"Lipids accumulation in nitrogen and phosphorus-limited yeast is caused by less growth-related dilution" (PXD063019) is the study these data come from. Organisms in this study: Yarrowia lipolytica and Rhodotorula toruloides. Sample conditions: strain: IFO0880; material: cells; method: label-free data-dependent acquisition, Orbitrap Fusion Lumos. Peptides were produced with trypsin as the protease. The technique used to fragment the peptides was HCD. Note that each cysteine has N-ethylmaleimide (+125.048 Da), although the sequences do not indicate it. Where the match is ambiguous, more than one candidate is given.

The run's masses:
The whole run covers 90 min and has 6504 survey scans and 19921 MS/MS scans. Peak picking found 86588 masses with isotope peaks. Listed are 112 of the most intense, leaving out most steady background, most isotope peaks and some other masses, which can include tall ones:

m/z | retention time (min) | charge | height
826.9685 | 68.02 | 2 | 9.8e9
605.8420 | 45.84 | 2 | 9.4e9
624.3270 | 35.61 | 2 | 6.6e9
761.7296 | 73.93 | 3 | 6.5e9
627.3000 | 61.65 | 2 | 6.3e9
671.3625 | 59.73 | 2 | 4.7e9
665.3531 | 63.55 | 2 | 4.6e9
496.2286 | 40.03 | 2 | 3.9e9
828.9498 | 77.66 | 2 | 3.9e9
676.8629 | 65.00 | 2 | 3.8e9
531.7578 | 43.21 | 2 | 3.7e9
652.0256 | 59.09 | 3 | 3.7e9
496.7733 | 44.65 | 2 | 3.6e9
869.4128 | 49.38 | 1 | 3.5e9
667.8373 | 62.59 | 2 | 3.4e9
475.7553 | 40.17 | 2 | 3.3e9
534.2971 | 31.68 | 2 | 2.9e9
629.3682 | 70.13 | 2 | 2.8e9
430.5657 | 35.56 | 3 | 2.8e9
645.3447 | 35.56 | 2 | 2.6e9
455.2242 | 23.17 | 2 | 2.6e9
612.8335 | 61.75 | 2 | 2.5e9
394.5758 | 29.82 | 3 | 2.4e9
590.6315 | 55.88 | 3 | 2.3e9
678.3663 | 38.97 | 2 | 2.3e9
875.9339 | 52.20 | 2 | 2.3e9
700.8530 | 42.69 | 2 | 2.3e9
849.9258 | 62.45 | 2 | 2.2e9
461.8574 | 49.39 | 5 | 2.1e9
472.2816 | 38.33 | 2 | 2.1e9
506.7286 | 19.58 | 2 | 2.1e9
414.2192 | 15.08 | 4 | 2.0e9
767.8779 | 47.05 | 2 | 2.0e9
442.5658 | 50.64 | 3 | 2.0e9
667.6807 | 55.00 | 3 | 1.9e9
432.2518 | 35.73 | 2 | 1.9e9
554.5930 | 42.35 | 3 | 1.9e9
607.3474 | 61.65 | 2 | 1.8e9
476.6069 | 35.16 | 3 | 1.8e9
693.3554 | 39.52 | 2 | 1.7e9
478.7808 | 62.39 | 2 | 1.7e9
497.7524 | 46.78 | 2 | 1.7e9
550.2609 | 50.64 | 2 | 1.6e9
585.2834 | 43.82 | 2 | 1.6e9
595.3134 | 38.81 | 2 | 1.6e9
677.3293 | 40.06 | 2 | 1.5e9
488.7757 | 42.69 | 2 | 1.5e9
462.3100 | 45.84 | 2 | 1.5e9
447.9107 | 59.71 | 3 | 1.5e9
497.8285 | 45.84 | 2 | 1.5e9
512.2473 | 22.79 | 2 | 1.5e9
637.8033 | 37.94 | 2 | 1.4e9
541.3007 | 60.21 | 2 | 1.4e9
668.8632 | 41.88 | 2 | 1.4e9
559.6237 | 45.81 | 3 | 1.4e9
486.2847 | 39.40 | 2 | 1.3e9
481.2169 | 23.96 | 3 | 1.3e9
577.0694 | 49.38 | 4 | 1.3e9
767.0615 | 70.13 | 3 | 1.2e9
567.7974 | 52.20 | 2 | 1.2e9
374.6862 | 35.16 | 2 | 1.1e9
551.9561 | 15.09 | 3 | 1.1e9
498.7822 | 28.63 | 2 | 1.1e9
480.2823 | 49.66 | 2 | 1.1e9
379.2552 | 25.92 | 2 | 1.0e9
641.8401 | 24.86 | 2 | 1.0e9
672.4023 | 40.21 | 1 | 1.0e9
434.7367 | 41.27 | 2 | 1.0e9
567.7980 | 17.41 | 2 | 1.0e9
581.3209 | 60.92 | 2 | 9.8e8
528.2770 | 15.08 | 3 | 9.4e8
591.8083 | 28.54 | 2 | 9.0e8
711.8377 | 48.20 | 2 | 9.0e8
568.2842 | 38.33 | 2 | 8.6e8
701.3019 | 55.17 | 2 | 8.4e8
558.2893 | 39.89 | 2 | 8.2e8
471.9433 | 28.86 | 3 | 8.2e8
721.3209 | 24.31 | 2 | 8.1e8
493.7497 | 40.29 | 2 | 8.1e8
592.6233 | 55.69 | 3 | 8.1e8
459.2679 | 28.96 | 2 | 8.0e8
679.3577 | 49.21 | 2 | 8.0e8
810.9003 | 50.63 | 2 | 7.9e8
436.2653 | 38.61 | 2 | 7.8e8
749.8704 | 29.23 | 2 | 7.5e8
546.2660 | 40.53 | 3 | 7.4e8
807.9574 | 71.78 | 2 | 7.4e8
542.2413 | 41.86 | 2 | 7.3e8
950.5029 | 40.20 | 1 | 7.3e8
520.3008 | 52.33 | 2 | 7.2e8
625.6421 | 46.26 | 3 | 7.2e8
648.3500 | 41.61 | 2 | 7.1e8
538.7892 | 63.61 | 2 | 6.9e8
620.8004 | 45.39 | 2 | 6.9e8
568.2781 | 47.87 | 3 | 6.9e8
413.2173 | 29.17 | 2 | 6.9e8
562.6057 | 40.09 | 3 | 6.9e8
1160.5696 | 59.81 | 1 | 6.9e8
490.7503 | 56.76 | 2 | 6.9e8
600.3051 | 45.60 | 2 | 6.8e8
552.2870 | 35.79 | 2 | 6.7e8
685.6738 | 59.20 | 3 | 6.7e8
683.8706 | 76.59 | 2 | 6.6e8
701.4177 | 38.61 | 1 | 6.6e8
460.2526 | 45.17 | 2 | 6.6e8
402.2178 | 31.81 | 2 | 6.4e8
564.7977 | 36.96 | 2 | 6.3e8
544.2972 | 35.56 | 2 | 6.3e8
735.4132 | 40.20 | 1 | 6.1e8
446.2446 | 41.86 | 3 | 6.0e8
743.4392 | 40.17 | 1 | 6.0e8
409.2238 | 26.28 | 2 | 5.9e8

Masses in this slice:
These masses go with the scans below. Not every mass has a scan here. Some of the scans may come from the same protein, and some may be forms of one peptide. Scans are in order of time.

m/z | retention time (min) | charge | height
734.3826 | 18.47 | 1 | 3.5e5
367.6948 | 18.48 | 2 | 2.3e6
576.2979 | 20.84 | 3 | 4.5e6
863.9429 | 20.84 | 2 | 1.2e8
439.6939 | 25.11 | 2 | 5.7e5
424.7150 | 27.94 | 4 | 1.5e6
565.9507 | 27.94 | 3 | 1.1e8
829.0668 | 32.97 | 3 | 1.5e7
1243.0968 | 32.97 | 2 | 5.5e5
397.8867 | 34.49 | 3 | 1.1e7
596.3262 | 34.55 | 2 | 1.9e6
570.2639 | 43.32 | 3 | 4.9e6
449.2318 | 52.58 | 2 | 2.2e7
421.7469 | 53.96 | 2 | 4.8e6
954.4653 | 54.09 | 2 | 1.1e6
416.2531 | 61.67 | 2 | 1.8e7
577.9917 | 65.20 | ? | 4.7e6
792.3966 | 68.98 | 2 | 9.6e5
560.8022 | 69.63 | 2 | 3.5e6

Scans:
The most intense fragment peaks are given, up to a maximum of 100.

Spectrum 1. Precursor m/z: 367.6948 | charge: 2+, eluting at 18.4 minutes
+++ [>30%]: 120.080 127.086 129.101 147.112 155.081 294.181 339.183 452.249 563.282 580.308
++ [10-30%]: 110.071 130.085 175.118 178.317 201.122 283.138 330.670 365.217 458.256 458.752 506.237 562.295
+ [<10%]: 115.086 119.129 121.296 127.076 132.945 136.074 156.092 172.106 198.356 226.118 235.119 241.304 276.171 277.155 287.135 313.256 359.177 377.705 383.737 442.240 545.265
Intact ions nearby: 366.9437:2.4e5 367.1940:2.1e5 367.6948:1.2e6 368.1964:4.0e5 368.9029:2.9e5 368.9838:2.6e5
Peptide matches:
- GPQSAFK: probable
From: Nup53/35/40-type RNA recognition motif-domain containing protein (AAT19DRAFT_12056, A0A2T0AF68)
Ions assigned: 120.080 = imm(F), 127.086 = a2, 129.101 = y1-H2O, 130.085 = y1-NH3, 147.112 = y1, 155.081 = b2, 226.118 = int. PQ, 276.171 = y2-H2O, 277.155 = y2-NH3, 283.138 = b3, 287.135 = int. QSA, 294.181 = y2, 330.670 = y6-NH3²⁺, 339.183 = y6²⁺, 359.177 = precursor-NH3²⁺, 365.217 = y3, 452.249 = y4, 562.295 = y5-H2O, 563.282 = y5-NH3, 580.308 = y5

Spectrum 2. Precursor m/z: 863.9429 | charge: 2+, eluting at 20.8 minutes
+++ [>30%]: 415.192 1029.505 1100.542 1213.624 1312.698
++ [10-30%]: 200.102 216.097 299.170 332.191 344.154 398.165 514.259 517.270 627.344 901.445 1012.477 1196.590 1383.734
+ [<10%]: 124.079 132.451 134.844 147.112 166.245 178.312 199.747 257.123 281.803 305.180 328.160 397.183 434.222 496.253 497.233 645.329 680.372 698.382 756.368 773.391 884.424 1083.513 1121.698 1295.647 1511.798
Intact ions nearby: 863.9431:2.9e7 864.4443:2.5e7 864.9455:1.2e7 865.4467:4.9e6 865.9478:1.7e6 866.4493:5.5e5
Peptide matches:
- SQQAVLAQQQQGQGQK: confident
From: Nup53/35/40-type RNA recognition motif-domain containing protein (AAT19DRAFT_12056, A0A2T0AF68)
Ions assigned: 147.112 = y1, 200.102 = int. QA, 216.097 = b2, 257.123 = int. QQ, 299.170 = int. QAV, 328.160 = int. QQA, 332.191 = y3, 344.154 = b3, 397.183 = b4-H2O, 398.165 = b4-NH3, 415.192 = b4, 496.253 = b5-H2O, 497.233 = b5-NH3, 514.259 = b5, 517.270 = y5, 627.344 = b6, 645.329 = y6, 680.372 = b7-H2O, 698.382 = b7, 756.368 = y7-NH3, 773.391 = y7, 884.424 = y8-NH3, 901.445 = y8, 1012.477 = y9-NH3, 1029.505 = y9, 1083.513 = y10-NH3, 1100.542 = y10, 1196.590 = y11-NH3, 1213.624 = y11, 1312.698 = y12, 1383.734 = y13, 1511.798 = y14

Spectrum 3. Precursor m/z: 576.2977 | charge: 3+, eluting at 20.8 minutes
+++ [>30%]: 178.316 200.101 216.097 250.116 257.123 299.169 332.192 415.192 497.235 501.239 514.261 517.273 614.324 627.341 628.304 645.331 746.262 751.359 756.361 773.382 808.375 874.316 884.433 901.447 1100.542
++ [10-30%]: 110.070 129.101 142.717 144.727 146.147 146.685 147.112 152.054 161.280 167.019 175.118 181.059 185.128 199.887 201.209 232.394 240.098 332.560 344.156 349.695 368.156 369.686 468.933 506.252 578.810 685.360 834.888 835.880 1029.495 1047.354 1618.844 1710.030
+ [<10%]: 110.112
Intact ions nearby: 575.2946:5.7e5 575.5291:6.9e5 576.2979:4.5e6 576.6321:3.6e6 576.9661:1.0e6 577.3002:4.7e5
Same neutral mass as scan 2, in a different charge state and at about the same time. Shared peaks include scan 2's y1, y3, y5, y6, y7, y8, y9 and y10.
Peptide matches:
- SQQAVLAQQQQGQGQK: confident
From: Nup53/35/40-type RNA recognition motif-domain containing protein (AAT19DRAFT_12056, A0A2T0AF68)
Ions assigned: 129.101 = y1-H2O, 147.112 = y1, 185.128 = int. LA, 200.101 = int. QA, 216.097 = b2, 257.123 = int. QQ, 299.169 = int. QAV, 332.192 = y3, 344.156 = b3, 415.192 = b4, 497.235 = b5-NH3, 514.261 = b5, 517.273 = y5, 627.341 = b6, 628.304 = y6-NH3, 645.331 = y6, 756.361 = y7-NH3, 773.382 = y7, 901.447 = y8, 1029.495 = y9, 1100.542 = y10

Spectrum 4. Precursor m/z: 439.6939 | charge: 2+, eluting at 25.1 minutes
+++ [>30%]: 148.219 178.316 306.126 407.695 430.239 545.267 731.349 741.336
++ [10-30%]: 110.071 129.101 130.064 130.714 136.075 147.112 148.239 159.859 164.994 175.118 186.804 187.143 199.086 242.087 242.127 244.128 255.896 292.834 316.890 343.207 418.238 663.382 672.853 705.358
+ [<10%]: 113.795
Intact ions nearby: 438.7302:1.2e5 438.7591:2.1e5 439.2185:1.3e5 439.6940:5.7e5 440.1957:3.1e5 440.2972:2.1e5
Peptide matches:
- M(ox)WDSPAR: probable
From: Nup53/35/40-type RNA recognition motif-domain containing protein (AAT19DRAFT_12056, A0A2T0AF68)
Ions assigned: 175.118 = y1, 306.126 = a2, 343.207 = y3, 407.695 = precursor-CH4SO²⁺, 430.239 = y4, 545.267 = y5, 731.349 = y6

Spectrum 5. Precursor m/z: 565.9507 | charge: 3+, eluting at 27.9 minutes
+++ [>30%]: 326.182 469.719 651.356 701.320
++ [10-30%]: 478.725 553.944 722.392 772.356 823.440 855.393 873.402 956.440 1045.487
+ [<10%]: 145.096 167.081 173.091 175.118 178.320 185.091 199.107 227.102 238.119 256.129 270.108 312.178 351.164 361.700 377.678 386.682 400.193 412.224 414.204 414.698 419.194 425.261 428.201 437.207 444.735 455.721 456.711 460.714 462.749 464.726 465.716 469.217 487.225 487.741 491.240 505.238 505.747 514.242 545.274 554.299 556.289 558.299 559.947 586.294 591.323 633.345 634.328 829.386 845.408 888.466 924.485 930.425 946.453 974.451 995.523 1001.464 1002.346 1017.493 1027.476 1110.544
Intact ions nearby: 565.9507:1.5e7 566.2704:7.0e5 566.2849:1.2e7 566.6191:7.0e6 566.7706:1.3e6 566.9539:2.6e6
Peptide matches:
- RQDSVDATTAPELHR: confident
From: Peptide transporter MTD1 (FGENESH: predicted gene_10.32, A0A0K3CI67)
Ions assigned: 145.096 = int. AT-CO, 173.091 = int. AT, 175.118 = y1, 199.107 = int. PE-CO, 227.102 = int. PE, 312.178 = y2, 326.182 = y5²⁺, 351.164 = b6²⁺, 361.700 = y6²⁺, 377.678 = b7-H2O²⁺, 386.682 = b7²⁺, 400.193 = b3, 412.224 = y7²⁺, 425.261 = y3, 428.201 = b8-H2O²⁺, 437.207 = b8²⁺, 462.749 = y8²⁺, 469.217 = b4-H2O, 478.725 = b9-H2O²⁺, 487.225 = b4, 514.242 = b10-H2O²⁺, 554.299 = y4, 558.299 = a5, 559.947 = precursor-H2O³⁺, 586.294 = b5, 633.345 = y5-H2O, 634.328 = y5-NH3, 651.356 = y5, 701.320 = b6, 722.392 = y6, 772.356 = b7, 823.440 = y7, 845.408 = a8, 855.393 = b8-H2O, 873.402 = b8, 924.485 = y8, 946.453 = a9, 956.440 = b9-H2O, 974.451 = b9, 995.523 = y9, 1017.493 = a10, 1027.476 = b10-H2O, 1045.487 = b10, 1110.544 = y10

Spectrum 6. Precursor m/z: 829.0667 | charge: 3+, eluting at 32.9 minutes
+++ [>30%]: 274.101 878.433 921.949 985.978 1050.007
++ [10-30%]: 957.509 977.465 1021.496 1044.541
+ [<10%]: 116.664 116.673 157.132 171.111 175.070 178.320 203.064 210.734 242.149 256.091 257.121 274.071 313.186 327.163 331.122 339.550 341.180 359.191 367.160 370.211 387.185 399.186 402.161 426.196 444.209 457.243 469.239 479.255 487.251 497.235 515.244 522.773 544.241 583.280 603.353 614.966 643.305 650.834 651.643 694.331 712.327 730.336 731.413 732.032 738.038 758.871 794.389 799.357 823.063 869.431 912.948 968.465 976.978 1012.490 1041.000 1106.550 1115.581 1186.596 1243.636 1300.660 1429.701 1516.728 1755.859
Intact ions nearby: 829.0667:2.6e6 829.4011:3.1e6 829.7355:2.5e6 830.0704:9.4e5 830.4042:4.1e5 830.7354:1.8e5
Peptide matches:
- SDALGAQSPAASEGGAASPEGAAAGTRK: confident
From: FGENESH: predicted gene_10.100 protein (FGENESH: predicted gene_10.100, A0A0K3CL37)
Ions assigned: 171.111 = int. LG, 175.070 = a2, 203.064 = b2, 242.149 = int. ALG, 256.091 = b3-H2O, 274.101 = b3, 313.186 = int. ALGA, 327.163 = int. SPAA, 331.122 = int. SEGG, 359.191 = a4, 387.185 = b4, 426.196 = b5-H2O, 444.209 = b5, 479.255 = y10²⁺, 487.251 = a6, 497.235 = b6-H2O, 515.244 = b6, 522.773 = y11²⁺, 603.353 = y6, 643.305 = b7, 650.834 = y15²⁺, 712.327 = b8-H2O, 730.336 = b8, 731.413 = y8, 738.038 = y25³⁺, 758.871 = y17²⁺, 794.389 = y18²⁺, 823.063 = precursor-H2O³⁺, 869.431 = y20-H2O²⁺, 878.433 = y20²⁺, 912.948 = y21-H2O²⁺, 921.949 = y21²⁺, 957.509 = y10, 976.978 = y22-H2O²⁺, 977.465 = y22-NH3²⁺, 985.978 = y22²⁺, 1012.490 = y23-H2O²⁺, 1021.496 = y23²⁺, 1041.000 = y24-H2O²⁺, 1044.541 = y11, 1050.007 = y24²⁺, 1106.550 = y25²⁺, 1115.581 = y12, 1243.636 = y14, 1300.660 = y15, 1429.701 = y16, 1516.728 = y17, 1755.859 = y20

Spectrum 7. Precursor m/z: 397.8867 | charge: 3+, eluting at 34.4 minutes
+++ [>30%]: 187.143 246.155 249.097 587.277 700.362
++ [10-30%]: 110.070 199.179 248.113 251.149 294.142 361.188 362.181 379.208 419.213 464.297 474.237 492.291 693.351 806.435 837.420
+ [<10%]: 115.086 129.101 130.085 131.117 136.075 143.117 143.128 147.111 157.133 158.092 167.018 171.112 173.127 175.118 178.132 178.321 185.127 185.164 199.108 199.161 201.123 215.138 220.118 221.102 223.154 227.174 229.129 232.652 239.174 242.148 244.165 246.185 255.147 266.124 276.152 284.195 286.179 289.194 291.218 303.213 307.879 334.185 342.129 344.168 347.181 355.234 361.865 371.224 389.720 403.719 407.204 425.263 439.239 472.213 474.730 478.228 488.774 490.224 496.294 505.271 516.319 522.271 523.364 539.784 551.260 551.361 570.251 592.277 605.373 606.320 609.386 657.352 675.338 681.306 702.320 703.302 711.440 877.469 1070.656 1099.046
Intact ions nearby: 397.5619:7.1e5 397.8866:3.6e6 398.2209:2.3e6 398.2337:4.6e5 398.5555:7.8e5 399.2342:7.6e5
Peptide matches:
- LLQHLPEDAR: confident
From: FGENESH: predicted gene_10.100 protein (FGENESH: predicted gene_10.100, A0A0K3CL37)
Ions assigned: 110.070 = imm(H), 158.092 = y1-NH3, 175.118 = y1, 199.179 = a2, 223.154 = int. HL-CO, 227.174 = b2, 229.129 = y2-NH3, 242.148 = int. LQ, 246.155 = y2, 251.149 = int. HL, 266.124 = int. QH, 294.142 = y5²⁺, 342.129 = int. PED, 355.234 = b3, 379.208 = int. LQH, 419.213 = y7²⁺, 464.297 = a4, 472.213 = y4-H2O, 474.237 = y8-H2O²⁺, 474.730 = y8-NH3²⁺, 490.224 = y4, 492.291 = b4, 539.784 = y9²⁺, 570.251 = y5-NH3, 587.277 = y5, 605.373 = b5, 700.362 = y6, 837.420 = y7

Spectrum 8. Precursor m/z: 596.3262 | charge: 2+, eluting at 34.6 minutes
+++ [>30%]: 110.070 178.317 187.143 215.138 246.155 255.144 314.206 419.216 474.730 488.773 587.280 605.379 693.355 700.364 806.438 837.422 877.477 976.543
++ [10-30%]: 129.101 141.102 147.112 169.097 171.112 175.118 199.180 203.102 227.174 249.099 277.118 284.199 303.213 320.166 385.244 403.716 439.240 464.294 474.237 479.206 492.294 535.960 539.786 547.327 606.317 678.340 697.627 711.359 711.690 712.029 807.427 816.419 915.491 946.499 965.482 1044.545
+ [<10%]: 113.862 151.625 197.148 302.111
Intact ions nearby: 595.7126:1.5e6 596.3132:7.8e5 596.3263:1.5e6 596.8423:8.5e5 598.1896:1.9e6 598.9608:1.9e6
Same neutral mass as scan 7, at another charge and at about the same time. The peaks in common include scan 7's b5, y1, y2, y5, y6, y7, y7²⁺ and y9²⁺.
Peptide matches:
- LLQHLPEDAR: confident
From: FGENESH: predicted gene_10.100 protein (FGENESH: predicted gene_10.100, A0A0K3CL37)
Ions assigned: 110.070 = imm(H), 175.118 = y1, 199.180 = a2, 227.174 = b2, 246.155 = y2, 419.216 = y7²⁺, 474.237 = y8-H2O²⁺, 474.730 = y8-NH3²⁺, 492.294 = b4, 539.786 = y9²⁺, 587.280 = y5, 605.379 = b5, 700.364 = y6, 837.422 = y7, 946.499 = b8, 965.482 = y8

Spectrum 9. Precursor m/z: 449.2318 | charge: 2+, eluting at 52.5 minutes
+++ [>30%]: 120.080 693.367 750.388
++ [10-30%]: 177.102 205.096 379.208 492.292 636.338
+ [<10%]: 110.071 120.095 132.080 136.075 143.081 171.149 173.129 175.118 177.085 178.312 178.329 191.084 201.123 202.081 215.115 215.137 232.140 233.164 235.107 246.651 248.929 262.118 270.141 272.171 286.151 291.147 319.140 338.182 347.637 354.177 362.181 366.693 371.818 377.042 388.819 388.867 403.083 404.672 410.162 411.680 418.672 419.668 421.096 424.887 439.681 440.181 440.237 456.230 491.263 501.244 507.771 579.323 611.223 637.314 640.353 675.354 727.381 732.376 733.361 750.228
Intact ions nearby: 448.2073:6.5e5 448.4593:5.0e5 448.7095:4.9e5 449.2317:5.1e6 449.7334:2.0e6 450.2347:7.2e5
Peptide matches:
- FGGGSLFGR: confident
From: Nup53/35/40-type RNA recognition motif-domain containing protein (AAT19DRAFT_12056, A0A2T0AF68)
Ions assigned: 120.080 = imm(F), 173.129 = int. SL-CO, 175.118 = y1, 177.102 = a2, 201.123 = int. SL, 202.081 = int. GGS, 205.096 = b2, 215.115 = y2-NH3, 232.140 = y2, 246.651 = y4²⁺, 262.118 = b3, 291.147 = a4, 319.140 = b4, 338.182 = y7-H2O²⁺, 362.181 = y3-NH3, 366.693 = y8-H2O²⁺, 379.208 = y3, 492.292 = y4, 501.244 = b6-H2O, 579.323 = y5, 675.354 = y7-H2O, 693.367 = y7, 732.376 = y8-H2O, 733.361 = y8-NH3, 750.388 = y8

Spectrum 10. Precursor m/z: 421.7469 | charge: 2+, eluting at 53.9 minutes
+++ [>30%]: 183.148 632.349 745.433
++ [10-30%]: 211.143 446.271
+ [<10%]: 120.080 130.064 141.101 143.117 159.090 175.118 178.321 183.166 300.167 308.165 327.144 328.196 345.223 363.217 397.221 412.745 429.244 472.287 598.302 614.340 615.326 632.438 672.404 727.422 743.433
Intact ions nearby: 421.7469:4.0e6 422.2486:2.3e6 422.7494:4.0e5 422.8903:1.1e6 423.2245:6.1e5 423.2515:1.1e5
Peptide matches: no peptide assigned

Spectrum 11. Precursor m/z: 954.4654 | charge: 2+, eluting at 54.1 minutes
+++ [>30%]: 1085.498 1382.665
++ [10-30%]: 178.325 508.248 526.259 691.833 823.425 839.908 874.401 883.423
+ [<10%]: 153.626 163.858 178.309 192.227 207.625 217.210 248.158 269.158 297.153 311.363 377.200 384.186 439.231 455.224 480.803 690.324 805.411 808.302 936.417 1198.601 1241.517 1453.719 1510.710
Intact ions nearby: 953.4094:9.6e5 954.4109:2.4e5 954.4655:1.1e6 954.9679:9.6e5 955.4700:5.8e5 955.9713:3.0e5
Peptide matches:
- AASPAGAPSLPNPSPTDMAR: confident
From: Uncharacterized protein (FGENESH: predicted gene_1.249, A0A0K3C6B4)
Ions assigned: 297.153 = int. PAGA, 377.200 = y3, 455.224 = b6, 508.248 = b7-H2O, 526.259 = b7, 690.324 = y6, 691.833 = y13²⁺, 805.411 = b10-H2O, 823.425 = b10, 839.908 = y17²⁺, 874.401 = y8, 883.423 = y18²⁺, 1085.498 = y10, 1198.601 = y11, 1382.665 = y13, 1453.719 = y14, 1510.710 = y15

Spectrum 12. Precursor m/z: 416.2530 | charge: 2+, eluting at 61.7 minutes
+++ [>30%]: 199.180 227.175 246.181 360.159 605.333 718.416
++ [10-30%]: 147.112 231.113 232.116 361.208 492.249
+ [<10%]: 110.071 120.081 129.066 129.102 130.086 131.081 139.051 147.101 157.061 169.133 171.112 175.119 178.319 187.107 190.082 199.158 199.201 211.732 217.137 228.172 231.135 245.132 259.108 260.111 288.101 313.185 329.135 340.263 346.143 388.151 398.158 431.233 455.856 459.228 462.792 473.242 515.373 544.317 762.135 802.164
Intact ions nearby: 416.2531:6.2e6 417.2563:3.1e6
Peptide matches:
- LLLMDVK: confident
From: FGENESH: predicted gene_10.100 protein (FGENESH: predicted gene_10.100, A0A0K3CL37)
Ions assigned: 129.102 = y1-H2O, 130.086 = y1-NH3, 147.112 = y1, 199.180 = a2, 217.137 = int. LM-CO, 227.175 = b2, 228.172 = y2-H2O, 245.132 = int. LM, 246.181 = y2, 340.263 = b3, 346.143 = int. MDV, 360.159 = int. LMD, 361.208 = y3, 459.228 = int. LMDV, 473.242 = int. LLMD, 492.249 = y4, 605.333 = y5, 718.416 = y6

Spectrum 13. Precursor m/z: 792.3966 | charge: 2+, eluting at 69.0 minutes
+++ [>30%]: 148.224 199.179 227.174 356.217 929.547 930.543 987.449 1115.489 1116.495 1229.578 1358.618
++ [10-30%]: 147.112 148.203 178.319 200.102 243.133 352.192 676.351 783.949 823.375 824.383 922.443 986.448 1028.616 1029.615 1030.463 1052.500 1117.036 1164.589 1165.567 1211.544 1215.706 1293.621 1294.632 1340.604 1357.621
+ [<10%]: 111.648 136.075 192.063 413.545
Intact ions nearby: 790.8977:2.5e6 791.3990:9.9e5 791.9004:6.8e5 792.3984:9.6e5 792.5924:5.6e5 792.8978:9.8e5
Peptide matches:
- LIELEYM(ox)SVDDLK: confident
From: Ribosomal protein (AAT19DRAFT_16003, A0A061AI54)
Ions assigned: 136.075 = imm(Y), 147.112 = y1, 199.179 = a2, 227.174 = b2, 356.217 = b3, 676.351 = y6, 823.375 = y7, 824.383 = y7 isotope, 922.443 = y8-CH4SO, 986.448 = y8, 1115.489 = y9, 1116.495 = y9 isotope, 1211.544 = y10-NH3, 1293.621 = y11-CH4SO, 1340.604 = y11-NH3, 1357.621 = y11

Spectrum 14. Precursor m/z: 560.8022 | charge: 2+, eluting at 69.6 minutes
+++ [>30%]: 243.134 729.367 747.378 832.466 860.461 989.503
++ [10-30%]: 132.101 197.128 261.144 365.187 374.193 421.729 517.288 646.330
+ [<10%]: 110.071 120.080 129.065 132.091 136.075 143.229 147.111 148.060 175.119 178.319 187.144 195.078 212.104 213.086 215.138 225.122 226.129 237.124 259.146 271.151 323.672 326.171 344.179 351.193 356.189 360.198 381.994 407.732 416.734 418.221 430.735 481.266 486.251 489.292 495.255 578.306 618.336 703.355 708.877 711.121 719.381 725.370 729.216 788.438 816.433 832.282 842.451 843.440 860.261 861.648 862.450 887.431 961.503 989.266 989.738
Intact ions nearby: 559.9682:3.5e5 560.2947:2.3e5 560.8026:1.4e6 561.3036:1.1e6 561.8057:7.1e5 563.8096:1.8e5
Peptide matches:
- RNFVETIEL: confident
From: Ribosomal protein (AAT19DRAFT_16003, A0A061AI54)
Ions assigned: 120.080 = imm(F), 132.101 = y1, 187.144 = int. TI-CO, 197.128 = int. TI-H2O, 215.138 = int. TI, 243.134 = y2-H2O, 259.146 = b4²⁺, 261.144 = y2, 271.151 = b2, 323.672 = b5²⁺, 326.171 = int. ETI-H2O, 344.179 = int. ETI, 365.187 = b6-H2O²⁺, 374.193 = b6²⁺, 418.221 = b3, 421.729 = b7-H2O²⁺, 430.735 = b7²⁺, 486.251 = b8-H2O²⁺, 489.292 = a4, 495.255 = b8²⁺, 517.288 = b4, 618.336 = a5, 646.330 = b5, 719.381 = a6, 729.367 = b6-H2O, 747.378 = b6, 832.466 = a7, 842.451 = b7-H2O, 843.440 = b7-NH3, 860.461 = b7, 961.503 = a8, 989.503 = b8

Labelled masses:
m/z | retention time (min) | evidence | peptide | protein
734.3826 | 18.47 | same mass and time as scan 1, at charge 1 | GPQSAFK | Nup53/35/40-type RNA recognition motif-domain containing protein (A0A2T0AF68)
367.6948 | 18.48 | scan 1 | GPQSAFK | Nup53/35/40-type RNA recognition motif-domain containing protein (A0A2T0AF68)
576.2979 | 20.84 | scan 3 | SQQAVLAQQQQGQGQK | Nup53/35/40-type RNA recognition motif-domain containing protein (A0A2T0AF68)
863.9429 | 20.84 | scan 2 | SQQAVLAQQQQGQGQK | Nup53/35/40-type RNA recognition motif-domain containing protein (A0A2T0AF68)
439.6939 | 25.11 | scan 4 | M(ox)WDSPAR | Nup53/35/40-type RNA recognition motif-domain containing protein (A0A2T0AF68)
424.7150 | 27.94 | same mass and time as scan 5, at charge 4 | RQDSVDATTAPELHR | Peptide transporter MTD1 (A0A0K3CI67)
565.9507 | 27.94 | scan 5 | RQDSVDATTAPELHR | Peptide transporter MTD1 (A0A0K3CI67)
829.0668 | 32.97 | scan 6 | SDALGAQSPAASEGGAASPEGAAAGTRK | FGENESH: predicted gene_10.100 protein (A0A0K3CL37)
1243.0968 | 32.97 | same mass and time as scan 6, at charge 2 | SDALGAQSPAASEGGAASPEGAAAGTRK | FGENESH: predicted gene_10.100 protein (A0A0K3CL37)
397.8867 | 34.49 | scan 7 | LLQHLPEDAR | FGENESH: predicted gene_10.100 protein (A0A0K3CL37)
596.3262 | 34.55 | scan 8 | LLQHLPEDAR | FGENESH: predicted gene_10.100 protein (A0A0K3CL37)
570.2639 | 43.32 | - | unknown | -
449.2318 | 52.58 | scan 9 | FGGGSLFGR | Nup53/35/40-type RNA recognition motif-domain containing protein (A0A2T0AF68)
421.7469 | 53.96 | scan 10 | unknown | -
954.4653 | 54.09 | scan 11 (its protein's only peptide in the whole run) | AASPAGAPSLPNPSPTDMAR | Uncharacterized protein (A0A0K3C6B4) (rests on one peptide)
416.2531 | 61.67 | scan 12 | LLLMDVK | FGENESH: predicted gene_10.100 protein (A0A0K3CL37)
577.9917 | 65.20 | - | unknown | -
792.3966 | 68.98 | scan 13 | LIELEYM(ox)SVDDLK | Ribosomal protein (A0A061AI54)
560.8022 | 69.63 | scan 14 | RNFVETIEL | Ribosomal protein (A0A061AI54)

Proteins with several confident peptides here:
- Scans 1, 2, 3, 4 and 9: 4 peptides of Nup53/35/40-type RNA recognition motif-domain containing protein (AAT19DRAFT_12056, A0A2T0AF68). These scans cover residues 141-147, 159-167, 372-378 and 416-431 of its 444 residues.
- Scans 6, 7, 8 and 12: 3 peptides of FGENESH: predicted gene_10.100 protein (FGENESH: predicted gene_10.100, A0A0K3CL37). These scans cover residues 292-298, 527-536 and 696-723 of its 730 residues.
- Scans 13 and 14: 2 peptides of Ribosomal protein (AAT19DRAFT_16003, A0A061AI54). These scans cover residues 28-36 and 81-93 of its 219 residues.